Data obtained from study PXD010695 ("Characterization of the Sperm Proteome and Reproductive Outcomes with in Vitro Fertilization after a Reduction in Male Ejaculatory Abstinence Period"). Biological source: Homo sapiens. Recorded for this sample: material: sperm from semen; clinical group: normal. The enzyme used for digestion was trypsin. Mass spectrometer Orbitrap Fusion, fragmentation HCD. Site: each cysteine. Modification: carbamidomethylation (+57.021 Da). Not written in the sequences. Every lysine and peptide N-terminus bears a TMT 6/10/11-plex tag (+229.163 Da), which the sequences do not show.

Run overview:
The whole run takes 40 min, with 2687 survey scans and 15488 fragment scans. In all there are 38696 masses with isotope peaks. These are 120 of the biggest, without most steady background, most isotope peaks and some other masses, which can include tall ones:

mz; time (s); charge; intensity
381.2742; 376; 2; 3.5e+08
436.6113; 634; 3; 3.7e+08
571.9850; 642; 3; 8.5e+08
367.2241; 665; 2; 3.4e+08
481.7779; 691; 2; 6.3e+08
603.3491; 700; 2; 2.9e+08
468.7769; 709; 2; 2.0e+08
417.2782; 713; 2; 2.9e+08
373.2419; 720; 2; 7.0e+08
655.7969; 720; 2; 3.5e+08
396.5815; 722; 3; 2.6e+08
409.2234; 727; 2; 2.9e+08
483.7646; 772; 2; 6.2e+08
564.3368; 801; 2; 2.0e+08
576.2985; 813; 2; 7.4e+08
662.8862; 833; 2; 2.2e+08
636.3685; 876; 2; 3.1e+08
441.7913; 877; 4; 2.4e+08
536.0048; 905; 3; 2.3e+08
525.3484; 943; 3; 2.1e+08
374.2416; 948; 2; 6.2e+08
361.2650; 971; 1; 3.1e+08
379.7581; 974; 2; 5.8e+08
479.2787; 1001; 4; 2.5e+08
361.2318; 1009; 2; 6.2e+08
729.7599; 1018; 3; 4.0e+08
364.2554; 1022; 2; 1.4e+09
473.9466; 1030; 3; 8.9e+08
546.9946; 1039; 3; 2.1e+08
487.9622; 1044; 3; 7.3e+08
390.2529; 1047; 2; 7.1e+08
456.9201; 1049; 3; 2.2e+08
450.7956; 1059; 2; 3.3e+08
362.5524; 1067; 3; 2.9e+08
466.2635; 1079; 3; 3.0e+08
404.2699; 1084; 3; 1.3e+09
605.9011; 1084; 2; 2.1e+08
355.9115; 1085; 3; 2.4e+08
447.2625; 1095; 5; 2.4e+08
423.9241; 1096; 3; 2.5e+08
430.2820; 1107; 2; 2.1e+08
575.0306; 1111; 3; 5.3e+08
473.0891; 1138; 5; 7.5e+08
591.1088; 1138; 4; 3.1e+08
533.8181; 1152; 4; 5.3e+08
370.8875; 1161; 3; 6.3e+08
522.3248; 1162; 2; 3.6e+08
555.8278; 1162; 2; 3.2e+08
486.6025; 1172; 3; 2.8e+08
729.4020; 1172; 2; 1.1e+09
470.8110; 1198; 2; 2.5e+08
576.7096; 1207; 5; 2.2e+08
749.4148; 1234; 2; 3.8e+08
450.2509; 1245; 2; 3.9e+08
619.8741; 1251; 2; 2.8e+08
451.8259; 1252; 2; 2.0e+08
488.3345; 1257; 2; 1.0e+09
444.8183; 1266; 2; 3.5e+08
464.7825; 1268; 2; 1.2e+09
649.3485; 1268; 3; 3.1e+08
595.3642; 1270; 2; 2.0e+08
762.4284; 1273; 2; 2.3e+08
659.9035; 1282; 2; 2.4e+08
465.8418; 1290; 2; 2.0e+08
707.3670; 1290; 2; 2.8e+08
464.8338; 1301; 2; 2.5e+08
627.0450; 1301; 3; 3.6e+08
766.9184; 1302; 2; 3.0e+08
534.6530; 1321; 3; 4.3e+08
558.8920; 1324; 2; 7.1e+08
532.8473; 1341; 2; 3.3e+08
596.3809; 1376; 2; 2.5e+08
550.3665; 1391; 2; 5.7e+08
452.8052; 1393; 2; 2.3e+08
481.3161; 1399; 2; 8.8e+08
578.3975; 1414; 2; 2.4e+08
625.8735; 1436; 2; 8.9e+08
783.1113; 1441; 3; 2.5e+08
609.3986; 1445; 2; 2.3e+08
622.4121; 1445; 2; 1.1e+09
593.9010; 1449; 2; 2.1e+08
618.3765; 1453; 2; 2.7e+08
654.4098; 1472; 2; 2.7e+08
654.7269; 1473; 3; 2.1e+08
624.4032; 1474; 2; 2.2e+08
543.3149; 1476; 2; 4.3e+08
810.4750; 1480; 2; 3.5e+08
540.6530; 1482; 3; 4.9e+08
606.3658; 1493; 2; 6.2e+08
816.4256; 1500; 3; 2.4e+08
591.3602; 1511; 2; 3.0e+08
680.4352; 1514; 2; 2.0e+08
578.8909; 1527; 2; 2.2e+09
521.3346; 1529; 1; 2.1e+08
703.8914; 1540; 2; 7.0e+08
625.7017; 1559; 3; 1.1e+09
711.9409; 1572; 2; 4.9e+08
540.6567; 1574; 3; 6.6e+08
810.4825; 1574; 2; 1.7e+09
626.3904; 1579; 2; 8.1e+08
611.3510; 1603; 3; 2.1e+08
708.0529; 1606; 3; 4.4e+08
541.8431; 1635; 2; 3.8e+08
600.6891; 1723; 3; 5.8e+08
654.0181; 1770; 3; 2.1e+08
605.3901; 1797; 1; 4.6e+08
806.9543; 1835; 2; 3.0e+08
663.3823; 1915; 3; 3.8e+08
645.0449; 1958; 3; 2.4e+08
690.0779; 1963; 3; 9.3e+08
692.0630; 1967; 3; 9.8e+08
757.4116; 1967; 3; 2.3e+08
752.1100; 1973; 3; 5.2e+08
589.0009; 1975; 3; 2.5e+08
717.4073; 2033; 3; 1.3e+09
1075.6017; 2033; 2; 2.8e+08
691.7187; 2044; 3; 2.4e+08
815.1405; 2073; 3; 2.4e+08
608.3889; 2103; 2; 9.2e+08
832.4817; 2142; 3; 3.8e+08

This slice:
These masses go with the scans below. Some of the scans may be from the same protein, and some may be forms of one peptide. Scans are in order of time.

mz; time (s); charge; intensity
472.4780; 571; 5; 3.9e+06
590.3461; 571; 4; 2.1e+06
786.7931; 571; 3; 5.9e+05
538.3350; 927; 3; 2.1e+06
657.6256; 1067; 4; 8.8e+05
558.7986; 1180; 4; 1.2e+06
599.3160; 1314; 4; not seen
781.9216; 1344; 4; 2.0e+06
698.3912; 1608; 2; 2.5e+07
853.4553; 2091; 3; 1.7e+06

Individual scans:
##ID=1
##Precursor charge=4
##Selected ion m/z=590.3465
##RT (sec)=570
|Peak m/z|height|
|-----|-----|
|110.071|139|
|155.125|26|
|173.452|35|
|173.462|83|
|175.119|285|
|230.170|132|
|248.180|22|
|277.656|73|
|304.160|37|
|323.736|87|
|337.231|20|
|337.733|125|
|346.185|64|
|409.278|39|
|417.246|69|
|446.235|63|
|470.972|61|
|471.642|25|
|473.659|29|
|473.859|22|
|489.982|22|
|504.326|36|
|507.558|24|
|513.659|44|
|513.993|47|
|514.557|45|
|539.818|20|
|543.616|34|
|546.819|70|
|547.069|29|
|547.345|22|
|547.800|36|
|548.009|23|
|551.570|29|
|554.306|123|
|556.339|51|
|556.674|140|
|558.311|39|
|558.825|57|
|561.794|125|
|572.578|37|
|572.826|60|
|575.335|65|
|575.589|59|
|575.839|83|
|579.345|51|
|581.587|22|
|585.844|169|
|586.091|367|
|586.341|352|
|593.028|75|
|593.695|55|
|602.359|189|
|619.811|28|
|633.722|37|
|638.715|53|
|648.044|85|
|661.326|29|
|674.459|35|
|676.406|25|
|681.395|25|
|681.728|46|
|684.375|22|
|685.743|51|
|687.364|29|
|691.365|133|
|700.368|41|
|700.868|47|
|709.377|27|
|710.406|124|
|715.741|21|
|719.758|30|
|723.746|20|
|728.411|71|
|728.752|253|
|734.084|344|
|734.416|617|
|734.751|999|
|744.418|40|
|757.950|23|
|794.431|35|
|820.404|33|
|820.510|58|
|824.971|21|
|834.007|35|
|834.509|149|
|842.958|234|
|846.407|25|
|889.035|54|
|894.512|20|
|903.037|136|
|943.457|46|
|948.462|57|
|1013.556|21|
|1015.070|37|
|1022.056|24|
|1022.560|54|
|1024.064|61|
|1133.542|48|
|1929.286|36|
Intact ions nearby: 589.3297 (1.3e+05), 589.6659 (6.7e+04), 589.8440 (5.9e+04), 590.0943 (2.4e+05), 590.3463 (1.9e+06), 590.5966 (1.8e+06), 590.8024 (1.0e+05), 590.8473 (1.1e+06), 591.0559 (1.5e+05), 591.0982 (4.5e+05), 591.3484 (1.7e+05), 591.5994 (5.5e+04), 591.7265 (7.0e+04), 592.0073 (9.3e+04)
Best hit: SKPPKGQGAEHHLER - confident
Peak identities: {"imm H": 110.071, "y(1)": 175.119, "intact tag": 230.170, "y(4)^2": 277.656, "y(2)": 304.160, "b(2)^2": 337.733, "y(5)^2": 346.185, "b(5)^3": 409.278, "y(3)": 417.246, "b(7)^3": 470.972, "b(8)^3": 489.982, "b(9)^3": 513.659, "b(9)^3 M+1": 513.993, "y(4)": 554.306, "b(10)^3": 556.674, "precursor-18^4": 585.844, "precursor-17^4": 586.091, "precursor-17^4 M+1": 586.341, "b(11)^3": 602.359, "b(12)^3": 648.044, "b(2)": 674.459, "y(14)^3": 681.395, "y(14)^3 M+1": 681.728, "b(13)^3": 685.743, "y(5)": 691.365, "b(14)^3": 728.752, "y(12)^2": 794.431, "y(6)": 820.404, "b(10)^2": 834.509, "y(13)^2": 842.958, "b(11)-17^2": 894.512, "b(11)^2": 903.037, "y(8)": 948.462, "y(10)": 1133.542}

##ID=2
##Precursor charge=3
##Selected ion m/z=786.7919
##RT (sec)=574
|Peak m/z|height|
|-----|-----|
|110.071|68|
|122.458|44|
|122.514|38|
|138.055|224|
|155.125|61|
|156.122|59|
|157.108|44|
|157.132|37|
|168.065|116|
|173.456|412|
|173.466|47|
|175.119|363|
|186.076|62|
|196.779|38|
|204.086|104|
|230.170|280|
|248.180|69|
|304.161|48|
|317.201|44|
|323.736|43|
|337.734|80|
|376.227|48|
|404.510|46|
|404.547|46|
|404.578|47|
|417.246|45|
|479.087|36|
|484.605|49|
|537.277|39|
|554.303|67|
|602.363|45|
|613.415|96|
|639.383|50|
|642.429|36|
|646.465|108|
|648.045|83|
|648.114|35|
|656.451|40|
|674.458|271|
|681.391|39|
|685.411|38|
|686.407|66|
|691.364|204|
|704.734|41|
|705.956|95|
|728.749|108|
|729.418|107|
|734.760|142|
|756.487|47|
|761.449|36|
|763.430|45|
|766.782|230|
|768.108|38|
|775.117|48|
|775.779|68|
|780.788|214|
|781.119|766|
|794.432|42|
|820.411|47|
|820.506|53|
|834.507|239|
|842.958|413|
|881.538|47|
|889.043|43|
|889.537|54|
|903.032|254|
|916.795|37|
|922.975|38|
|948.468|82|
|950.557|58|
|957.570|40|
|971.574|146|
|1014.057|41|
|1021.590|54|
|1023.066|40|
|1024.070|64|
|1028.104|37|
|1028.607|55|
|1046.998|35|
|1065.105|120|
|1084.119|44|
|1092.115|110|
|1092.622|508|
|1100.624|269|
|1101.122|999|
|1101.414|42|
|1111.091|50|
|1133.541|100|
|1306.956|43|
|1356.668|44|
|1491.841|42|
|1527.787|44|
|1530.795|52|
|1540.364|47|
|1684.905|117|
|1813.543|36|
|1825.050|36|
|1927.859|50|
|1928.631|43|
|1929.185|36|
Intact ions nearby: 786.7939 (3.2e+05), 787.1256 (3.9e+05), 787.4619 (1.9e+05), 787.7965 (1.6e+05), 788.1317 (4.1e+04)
Same neutral mass as scan 1, in a different charge state and at about the same time. The peaks in common include scan 1's y(4), y(5), y(6), y(8), y(10), y(12)^2, y(13)^2 and y(14)^3.
Best hit: SKPPKGQGAEHHLER - confident
Peak identities: {"imm H": 110.071, "y(1)-18": 157.108, "y(1)": 175.119, "intact tag": 230.170, "y(2)": 304.161, "b(1)": 317.201, "b(2)^2": 337.734, "y(3)": 417.246, "y(4)-17": 537.277, "y(4)": 554.303, "b(5)^2": 613.415, "a(2)": 646.465, "b(2)-18": 656.451, "b(2)": 674.458, "y(14)^3": 681.391, "y(5)": 691.364, "b(7)^2": 705.956, "precursor-18^3": 780.788, "precursor-17^3": 781.119, "y(12)^2": 794.432, "y(6)": 820.411, "b(10)^2": 834.507, "y(13)^2": 842.958, "b(11)^2": 903.032, "y(8)": 948.468, "b(12)^2": 971.574, "y(14)^2": 1021.590, "b(13)^2": 1028.104, "b(13)^2 M+1": 1028.607, "b(14)-17^2": 1084.119, "b(14)^2": 1092.622, "y(10)": 1133.541, "y(13)": 1684.905}

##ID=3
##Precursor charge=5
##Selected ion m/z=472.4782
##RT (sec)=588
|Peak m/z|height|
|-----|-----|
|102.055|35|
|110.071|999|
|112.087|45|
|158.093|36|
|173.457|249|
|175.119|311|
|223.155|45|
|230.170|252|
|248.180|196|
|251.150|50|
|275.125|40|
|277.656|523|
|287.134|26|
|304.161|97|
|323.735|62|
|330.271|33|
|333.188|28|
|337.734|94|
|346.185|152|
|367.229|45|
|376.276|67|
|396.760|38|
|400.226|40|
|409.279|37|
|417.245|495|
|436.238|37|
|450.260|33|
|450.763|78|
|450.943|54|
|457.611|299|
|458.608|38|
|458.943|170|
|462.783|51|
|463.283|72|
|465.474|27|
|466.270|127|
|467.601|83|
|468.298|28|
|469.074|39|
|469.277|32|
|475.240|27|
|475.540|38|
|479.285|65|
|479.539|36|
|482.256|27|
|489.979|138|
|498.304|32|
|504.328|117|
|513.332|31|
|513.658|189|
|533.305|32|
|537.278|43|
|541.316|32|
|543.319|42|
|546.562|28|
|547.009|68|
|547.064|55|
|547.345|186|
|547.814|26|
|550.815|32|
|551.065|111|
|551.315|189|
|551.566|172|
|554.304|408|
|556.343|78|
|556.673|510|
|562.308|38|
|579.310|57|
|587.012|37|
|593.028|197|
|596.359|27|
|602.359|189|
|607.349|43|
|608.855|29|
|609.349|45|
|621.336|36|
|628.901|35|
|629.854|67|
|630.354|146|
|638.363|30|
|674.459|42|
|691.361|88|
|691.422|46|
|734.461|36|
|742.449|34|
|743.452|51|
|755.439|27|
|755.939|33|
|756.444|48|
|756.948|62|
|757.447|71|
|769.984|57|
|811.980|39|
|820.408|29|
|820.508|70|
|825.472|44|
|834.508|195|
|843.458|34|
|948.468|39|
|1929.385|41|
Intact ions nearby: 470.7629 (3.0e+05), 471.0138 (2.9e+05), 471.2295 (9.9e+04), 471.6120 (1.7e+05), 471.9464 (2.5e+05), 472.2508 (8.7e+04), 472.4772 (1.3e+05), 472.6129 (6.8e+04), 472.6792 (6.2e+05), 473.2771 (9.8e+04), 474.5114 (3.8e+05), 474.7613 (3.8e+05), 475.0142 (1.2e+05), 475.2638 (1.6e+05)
Same neutral mass as scan 2, at another charge and at about the same time. Shared peaks include that scan's b(10)^2, y(1), y(2), y(3), y(4), y(5), y(6) and y(8).
Best hit: SKPPKGQGAEHHLER - confident
Peak identities: {"imm E": 102.055, "imm H": 110.071, "imm R-17": 112.087, "y(1)-17": 158.093, "y(1)": 175.119, "int HL-28": 223.155, "intact tag": 230.170, "int HL": 251.150, "int HH": 275.125, "y(4)^2": 277.656, "y(2)-17": 287.134, "y(2)": 304.161, "b(2)^2": 337.734, "y(5)^2": 346.185, "b(5)^3": 409.279, "y(3)": 417.245, "precursor-17^5": 469.074, "precursor-17^5 M+1": 469.277, "b(8)^3": 489.979, "b(9)^3": 513.658, "y(4)-17": 537.278, "y(4)": 554.304, "b(10)^3": 556.673, "y(13)^3": 562.308, "b(11)^3": 602.359, "b(2)": 674.459, "y(5)": 691.361, "b(8)^2": 734.461, "b(9)^2": 769.984, "y(6)": 820.408, "b(10)^2": 834.508, "y(8)": 948.468}

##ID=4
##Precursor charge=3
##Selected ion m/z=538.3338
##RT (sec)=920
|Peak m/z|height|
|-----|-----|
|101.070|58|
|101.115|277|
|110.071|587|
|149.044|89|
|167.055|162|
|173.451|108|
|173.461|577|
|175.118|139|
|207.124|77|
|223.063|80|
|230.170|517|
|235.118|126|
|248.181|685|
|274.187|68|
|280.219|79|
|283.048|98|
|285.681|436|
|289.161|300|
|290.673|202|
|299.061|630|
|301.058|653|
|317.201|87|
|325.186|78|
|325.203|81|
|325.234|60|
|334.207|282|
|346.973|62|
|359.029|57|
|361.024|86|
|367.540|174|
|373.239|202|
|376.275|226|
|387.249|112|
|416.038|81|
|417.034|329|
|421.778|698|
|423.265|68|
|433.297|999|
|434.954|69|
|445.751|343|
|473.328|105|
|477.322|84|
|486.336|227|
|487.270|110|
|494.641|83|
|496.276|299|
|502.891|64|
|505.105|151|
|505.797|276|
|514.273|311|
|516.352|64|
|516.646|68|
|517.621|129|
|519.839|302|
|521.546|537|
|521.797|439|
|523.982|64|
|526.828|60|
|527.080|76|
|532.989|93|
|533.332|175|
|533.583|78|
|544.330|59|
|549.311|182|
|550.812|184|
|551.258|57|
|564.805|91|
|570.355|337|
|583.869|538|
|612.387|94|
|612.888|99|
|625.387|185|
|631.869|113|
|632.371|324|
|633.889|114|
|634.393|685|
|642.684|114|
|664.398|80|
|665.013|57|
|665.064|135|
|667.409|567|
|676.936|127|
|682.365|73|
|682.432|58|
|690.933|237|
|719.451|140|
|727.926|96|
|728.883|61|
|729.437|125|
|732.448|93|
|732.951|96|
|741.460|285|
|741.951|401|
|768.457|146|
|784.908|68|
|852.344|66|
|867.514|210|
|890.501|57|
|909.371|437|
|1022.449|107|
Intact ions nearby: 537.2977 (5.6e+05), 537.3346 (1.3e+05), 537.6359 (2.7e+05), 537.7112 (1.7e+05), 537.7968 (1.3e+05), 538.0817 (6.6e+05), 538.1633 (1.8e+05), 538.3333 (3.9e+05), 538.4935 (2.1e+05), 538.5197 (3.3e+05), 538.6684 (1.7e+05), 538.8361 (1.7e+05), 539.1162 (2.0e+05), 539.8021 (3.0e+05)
Best hit: no confident match

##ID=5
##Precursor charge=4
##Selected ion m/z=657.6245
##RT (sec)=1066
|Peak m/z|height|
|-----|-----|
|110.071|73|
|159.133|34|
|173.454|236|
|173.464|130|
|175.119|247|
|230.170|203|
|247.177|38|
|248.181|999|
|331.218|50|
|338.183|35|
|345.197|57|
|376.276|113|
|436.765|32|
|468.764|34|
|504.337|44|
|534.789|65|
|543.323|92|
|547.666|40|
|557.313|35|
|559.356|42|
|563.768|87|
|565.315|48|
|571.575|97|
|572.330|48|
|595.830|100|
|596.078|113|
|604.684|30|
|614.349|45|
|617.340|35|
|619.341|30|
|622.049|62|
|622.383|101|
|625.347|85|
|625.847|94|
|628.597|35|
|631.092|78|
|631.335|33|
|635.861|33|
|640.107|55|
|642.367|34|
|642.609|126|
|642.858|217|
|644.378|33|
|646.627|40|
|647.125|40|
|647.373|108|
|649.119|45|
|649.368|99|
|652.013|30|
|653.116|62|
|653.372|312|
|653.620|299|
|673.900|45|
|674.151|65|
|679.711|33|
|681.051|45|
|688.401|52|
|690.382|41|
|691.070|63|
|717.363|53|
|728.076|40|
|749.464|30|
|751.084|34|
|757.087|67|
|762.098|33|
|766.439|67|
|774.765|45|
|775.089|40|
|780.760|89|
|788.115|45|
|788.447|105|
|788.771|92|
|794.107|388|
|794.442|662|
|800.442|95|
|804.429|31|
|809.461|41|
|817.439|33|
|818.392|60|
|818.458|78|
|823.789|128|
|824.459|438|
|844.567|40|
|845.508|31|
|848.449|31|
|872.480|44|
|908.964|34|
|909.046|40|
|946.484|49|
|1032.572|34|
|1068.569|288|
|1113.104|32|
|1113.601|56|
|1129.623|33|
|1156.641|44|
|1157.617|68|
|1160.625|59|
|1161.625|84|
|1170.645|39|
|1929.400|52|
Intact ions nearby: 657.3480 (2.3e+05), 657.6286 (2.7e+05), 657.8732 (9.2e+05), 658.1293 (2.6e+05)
Best hit: unidentified

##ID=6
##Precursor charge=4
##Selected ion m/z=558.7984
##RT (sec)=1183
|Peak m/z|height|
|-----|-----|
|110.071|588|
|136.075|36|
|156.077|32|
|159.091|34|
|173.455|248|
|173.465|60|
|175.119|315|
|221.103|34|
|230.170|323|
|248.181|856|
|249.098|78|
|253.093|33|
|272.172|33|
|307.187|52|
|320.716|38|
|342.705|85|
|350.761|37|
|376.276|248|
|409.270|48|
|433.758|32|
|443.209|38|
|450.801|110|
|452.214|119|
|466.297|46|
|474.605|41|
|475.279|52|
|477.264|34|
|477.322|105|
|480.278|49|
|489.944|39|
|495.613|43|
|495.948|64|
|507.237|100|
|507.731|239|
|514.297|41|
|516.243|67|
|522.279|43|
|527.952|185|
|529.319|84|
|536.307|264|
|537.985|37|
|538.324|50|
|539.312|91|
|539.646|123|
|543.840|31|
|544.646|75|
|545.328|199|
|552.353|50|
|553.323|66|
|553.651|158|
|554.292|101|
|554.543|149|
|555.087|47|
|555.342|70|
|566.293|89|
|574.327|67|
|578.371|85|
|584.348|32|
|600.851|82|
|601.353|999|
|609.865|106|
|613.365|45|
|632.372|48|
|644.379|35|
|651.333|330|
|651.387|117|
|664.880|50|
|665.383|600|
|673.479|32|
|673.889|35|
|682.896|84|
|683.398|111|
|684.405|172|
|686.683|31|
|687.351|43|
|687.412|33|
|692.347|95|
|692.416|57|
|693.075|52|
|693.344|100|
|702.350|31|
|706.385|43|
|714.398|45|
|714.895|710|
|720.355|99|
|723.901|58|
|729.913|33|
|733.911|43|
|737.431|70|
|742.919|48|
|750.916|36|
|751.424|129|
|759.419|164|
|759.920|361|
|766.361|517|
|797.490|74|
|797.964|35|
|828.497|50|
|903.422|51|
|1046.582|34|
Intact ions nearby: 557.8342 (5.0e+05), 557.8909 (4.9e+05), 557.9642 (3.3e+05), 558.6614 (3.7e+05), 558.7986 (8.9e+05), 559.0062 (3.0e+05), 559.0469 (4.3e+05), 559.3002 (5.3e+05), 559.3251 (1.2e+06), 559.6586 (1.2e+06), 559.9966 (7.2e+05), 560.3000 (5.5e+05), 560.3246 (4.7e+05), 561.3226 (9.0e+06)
Best hit: LKAEWDQHN(deam)DCK - confident
Peak identities: {"imm H": 110.071, "imm W": 159.091, "intact tag": 230.170, "b(2)^2": 350.761, "y(1)": 376.276, "y(5)-18^2": 443.209, "b(4)^2": 450.801, "y(5)^2": 452.214, "y(6)-18^2": 507.237, "y(6)-17^2": 507.731, "y(6)^2": 516.243, "b(9)^3": 527.952, "y(2)": 536.307, "b(5)^2": 543.840, "precursor-18^4": 554.292, "precursor-17^4": 554.543, "b(10)^3": 566.293, "b(6)^2": 601.353, "y(3)": 651.333, "b(7)^2": 665.383, "b(8)^2": 733.911, "y(4)": 766.361, "y(5)": 903.422}

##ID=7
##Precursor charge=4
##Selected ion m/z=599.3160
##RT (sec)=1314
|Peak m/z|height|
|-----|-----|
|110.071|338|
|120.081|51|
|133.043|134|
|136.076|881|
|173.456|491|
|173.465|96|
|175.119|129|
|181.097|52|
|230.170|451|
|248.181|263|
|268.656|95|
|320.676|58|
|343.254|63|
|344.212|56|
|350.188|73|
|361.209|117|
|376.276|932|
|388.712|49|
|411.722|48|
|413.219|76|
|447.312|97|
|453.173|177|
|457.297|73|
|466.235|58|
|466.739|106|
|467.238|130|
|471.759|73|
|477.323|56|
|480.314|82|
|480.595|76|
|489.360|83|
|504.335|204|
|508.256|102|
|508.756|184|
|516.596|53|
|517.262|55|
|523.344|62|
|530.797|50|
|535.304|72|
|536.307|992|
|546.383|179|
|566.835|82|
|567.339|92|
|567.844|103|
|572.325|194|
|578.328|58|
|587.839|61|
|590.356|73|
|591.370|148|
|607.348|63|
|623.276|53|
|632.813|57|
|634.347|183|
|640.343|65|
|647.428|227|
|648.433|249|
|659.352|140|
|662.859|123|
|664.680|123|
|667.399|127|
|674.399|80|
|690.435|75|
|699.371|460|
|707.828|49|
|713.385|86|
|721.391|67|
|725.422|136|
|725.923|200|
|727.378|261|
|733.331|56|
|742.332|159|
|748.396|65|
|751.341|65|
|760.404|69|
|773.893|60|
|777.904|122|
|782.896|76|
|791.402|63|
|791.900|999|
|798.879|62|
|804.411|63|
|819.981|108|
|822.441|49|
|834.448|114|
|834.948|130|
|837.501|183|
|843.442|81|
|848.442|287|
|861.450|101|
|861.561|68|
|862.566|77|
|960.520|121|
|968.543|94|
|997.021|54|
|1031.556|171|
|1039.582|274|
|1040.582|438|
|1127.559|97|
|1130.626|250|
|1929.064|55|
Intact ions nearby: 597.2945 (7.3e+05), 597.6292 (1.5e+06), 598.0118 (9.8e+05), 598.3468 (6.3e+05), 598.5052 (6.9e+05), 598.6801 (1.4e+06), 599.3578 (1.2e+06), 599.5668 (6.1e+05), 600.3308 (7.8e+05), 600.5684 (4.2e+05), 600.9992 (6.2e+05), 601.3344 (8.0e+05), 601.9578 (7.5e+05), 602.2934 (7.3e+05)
Best hit: NLDSTTVAVHGEEIYCK - confident
Peak identities: {"imm H": 110.071, "imm C(cam)": 133.043, "imm Y": 136.076, "intact tag": 230.170, "y(2)^2": 268.656, "b(1)": 344.212, "y(3)^2": 350.188, "y(1)": 376.276, "int HGEE": 453.173, "b(2)": 457.297, "y(2)": 536.307, "b(3)": 572.325, "y(8)^2": 632.813, "b(10)^2": 634.347, "b(4)": 659.352, "b(11)^2": 662.859, "y(3)": 699.371, "b(12)^2": 727.378, "b(5)": 760.404, "b(13)-18^2": 782.896, "b(13)^2": 791.900, "b(6)-18": 843.442, "b(14)^2": 848.442, "b(6)": 861.450, "b(7)": 960.520, "b(8)": 1031.556, "y(7)": 1127.559, "b(9)": 1130.626}

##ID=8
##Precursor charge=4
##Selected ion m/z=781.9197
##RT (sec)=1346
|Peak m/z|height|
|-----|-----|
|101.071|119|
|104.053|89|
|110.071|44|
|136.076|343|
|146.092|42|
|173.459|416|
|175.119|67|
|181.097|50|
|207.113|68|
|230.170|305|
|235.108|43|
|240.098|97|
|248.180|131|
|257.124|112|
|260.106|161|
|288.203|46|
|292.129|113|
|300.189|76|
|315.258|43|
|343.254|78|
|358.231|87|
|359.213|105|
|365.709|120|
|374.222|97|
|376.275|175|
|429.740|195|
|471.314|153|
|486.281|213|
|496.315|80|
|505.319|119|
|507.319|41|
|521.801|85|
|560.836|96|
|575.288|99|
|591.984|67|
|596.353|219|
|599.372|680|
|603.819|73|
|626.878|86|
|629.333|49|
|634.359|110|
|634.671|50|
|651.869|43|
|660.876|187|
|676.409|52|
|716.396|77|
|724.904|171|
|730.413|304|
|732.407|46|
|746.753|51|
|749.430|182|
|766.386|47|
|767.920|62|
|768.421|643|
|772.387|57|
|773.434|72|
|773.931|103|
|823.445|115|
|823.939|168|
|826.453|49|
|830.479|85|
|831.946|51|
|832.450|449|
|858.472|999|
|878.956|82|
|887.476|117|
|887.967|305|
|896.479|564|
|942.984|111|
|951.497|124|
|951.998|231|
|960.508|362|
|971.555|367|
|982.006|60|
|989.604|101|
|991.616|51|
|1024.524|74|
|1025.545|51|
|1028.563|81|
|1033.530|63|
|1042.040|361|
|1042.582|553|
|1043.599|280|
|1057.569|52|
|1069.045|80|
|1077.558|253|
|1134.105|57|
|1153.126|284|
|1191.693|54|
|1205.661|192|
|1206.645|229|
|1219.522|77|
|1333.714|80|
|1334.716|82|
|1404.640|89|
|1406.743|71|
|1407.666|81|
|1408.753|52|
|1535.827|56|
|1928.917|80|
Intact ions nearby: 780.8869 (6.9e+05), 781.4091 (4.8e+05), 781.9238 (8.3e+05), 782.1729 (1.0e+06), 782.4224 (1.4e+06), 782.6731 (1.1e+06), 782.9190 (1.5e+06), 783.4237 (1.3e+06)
Best hit: QLQMQIAYQQQSQEAEKEEK - confident
Peak identities: {"imm Q": 101.071, "imm M": 104.053, "imm Y": 136.076, "int AY-28": 207.113, "intact tag": 230.170, "int AY": 235.108, "int QQ": 257.124, "int QM": 260.106, "int YQ": 292.129, "b(1)": 358.231, "y(5)^3": 374.222, "y(1)": 376.275, "b(2)": 471.314, "y(4)^2": 496.315, "y(2)": 505.319, "y(5)^2": 560.836, "y(6)^2": 596.353, "b(3)": 599.372, "y(3)": 634.359, "y(7)-18^2": 651.869, "y(7)^2": 660.876, "y(8)-17^2": 716.396, "y(8)^2": 724.904, "b(4)": 730.413, "y(9)^2": 768.421, "y(10)-18^2": 823.445, "y(10)-17^2": 823.939, "a(5)": 830.479, "y(10)^2": 832.450, "b(5)": 858.472, "y(11)-18^2": 887.476, "y(11)-17^2": 887.967, "y(11)^2": 896.479, "y(12)-18^2": 951.497, "y(12)-17^2": 951.998, "y(12)^2": 960.508, "b(6)": 971.555, "y(4)": 991.616, "y(13)-17^2": 1033.530, "y(13)^2": 1042.040, "y(14)-17^2": 1069.045, "y(14)^2": 1077.558, "y(15)^2": 1134.105, "y(6)": 1191.693, "b(8)": 1205.661, "b(9)": 1333.714, "b(9) M+1": 1334.716, "y(9)": 1535.827}

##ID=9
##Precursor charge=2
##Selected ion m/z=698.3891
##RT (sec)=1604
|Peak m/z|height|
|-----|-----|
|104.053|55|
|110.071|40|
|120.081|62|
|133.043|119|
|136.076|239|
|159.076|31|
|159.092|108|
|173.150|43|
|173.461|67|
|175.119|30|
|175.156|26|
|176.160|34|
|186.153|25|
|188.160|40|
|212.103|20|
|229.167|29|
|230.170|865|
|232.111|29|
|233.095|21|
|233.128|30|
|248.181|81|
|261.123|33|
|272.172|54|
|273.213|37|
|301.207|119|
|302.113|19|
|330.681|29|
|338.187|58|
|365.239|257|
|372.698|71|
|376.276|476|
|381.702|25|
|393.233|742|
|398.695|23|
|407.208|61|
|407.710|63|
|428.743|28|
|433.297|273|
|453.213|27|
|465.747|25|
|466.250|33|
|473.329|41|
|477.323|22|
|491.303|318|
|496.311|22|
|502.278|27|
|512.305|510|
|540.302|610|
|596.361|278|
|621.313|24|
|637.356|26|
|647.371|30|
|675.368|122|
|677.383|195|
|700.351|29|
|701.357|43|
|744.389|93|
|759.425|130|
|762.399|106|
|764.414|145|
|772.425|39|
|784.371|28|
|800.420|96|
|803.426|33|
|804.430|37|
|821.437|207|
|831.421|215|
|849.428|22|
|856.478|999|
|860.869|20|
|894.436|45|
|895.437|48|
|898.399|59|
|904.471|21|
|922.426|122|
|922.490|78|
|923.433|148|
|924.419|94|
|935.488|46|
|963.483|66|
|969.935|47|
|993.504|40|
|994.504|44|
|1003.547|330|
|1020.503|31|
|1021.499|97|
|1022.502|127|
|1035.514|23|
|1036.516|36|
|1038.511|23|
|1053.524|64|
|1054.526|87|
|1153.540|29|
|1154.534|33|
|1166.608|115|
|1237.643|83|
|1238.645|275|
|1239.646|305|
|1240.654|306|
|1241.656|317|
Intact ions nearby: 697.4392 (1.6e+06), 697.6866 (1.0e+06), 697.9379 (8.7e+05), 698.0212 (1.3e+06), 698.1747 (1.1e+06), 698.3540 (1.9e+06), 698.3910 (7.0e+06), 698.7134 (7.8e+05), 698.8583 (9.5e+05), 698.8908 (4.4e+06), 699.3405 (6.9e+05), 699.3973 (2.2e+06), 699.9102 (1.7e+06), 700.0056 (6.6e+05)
Best hit: YFPYYGK - confident
Peak identities: {"imm F": 120.081, "imm Y": 136.076, "intact tag": 230.170, "int PY-28": 233.128, "int PY": 261.123, "a(1)": 365.239, "y(1)": 376.276, "b(1)": 393.233, "y(5)^2": 428.743, "y(2)": 433.297, "y(6)^2": 502.278, "a(2)": 512.305, "b(2)": 540.302, "y(3)": 596.361, "b(3)": 637.356, "y(4)": 759.425, "a(4)": 772.425, "b(4)": 800.420, "y(5)": 856.478, "a(5)": 935.488, "b(5)": 963.483, "y(6)": 1003.547, "b(6)": 1020.503}

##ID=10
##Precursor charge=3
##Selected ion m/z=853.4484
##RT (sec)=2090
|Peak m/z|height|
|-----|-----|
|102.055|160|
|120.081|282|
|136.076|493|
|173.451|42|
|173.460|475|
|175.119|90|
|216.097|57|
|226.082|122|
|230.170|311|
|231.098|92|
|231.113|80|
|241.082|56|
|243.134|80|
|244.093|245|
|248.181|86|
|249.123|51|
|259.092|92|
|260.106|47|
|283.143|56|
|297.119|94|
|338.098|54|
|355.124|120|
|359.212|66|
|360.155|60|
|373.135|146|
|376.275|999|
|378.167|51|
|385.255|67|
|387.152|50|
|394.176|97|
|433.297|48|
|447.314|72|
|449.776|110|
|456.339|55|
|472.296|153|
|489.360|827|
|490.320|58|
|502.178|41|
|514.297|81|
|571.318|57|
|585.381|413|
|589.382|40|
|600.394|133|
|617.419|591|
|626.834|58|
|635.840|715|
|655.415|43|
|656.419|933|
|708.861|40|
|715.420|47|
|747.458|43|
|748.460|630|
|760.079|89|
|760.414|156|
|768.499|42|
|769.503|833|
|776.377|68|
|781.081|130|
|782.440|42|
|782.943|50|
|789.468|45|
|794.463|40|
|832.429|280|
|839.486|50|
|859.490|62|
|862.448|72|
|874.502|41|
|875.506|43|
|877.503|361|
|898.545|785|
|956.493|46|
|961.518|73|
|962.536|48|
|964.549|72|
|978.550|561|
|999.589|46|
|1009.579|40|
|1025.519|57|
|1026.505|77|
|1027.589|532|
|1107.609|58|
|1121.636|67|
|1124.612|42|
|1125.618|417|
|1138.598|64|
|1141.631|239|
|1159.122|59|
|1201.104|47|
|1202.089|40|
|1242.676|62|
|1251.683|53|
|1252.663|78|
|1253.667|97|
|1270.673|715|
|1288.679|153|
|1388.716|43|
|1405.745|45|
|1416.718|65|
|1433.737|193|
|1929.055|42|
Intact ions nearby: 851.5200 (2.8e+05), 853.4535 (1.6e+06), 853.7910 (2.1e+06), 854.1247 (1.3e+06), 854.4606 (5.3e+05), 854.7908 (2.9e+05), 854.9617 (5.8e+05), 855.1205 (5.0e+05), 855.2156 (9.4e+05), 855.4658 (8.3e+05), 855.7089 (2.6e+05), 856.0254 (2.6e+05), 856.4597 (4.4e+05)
Best hit: ELLALEENEYFTEMQLK - fairly confident
Peak identities: {"imm E": 102.055, "imm F": 120.081, "imm Y": 136.076, "int EN-28": 216.097, "int EN-18": 226.082, "intact tag": 230.170, "int TE": 231.098, "int FT-18": 231.113, "int EE-18": 241.082, "int LE": 243.134, "int EN": 244.093, "int FT": 249.123, "int EE": 259.092, "int MQ": 260.106, "int EEN-18": 355.124, "b(1)": 359.212, "int FTE-18": 360.155, "int EEN": 373.135, "y(1)": 376.275, "int FTE": 378.167, "b(2)": 472.296, "y(2)": 489.360, "int EENE": 502.178, "b(3)": 585.381, "y(3)-17": 600.394, "y(3)": 617.419, "y(8)-18^2": 635.840, "b(4)": 656.419, "y(4)": 748.460, "b(5)": 769.503, "y(5)-18": 859.490, "y(5)": 877.503, "b(6)": 898.545, "y(6)-17": 961.518, "y(6)": 978.550, "a(7)": 999.589, "b(7)-18": 1009.579, "b(7)": 1027.589, "y(7)-18": 1107.609, "b(8)-17": 1124.612, "y(7)": 1125.618, "b(8)": 1141.631, "a(9)": 1242.676, "b(9)-18": 1252.663, "b(9)-18 M+1": 1253.667, "b(9)": 1270.673, "y(8)": 1288.679, "a(10)": 1405.745, "b(10)-17": 1416.718, "b(10)": 1433.737}

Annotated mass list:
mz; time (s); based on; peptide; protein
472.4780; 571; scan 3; SKPPKGQGAEHHLER; CFAP53
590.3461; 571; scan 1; SKPPKGQGAEHHLER; CFAP53
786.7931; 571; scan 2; SKPPKGQGAEHHLER; CFAP53
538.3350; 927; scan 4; unknown; -
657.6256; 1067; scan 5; unknown; -
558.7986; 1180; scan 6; LKAEWDQHN(deam)DCK; CFAP53
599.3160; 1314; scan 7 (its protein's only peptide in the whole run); NLDSTTVAVHGEEIYCK; CSRP1 (rests on one peptide)
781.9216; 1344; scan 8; QLQMQIAYQQQSQEAEKEEK; CFAP53
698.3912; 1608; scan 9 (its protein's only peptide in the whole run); YFPYYGK; ATP1B3 (or a close relative) (rests on one peptide)
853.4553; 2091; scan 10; ELLALEENEYFTEMQLK; CFAP53

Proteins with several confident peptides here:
- Scans 1, 2, 3, 6, 8 and 10: 4 peptides of Cilia- and flagella-associated protein 53 (CFAP53, Q96M91). These scans cover residues 25-39, 62-73, 103-119 and 450-469 of its 514 residues.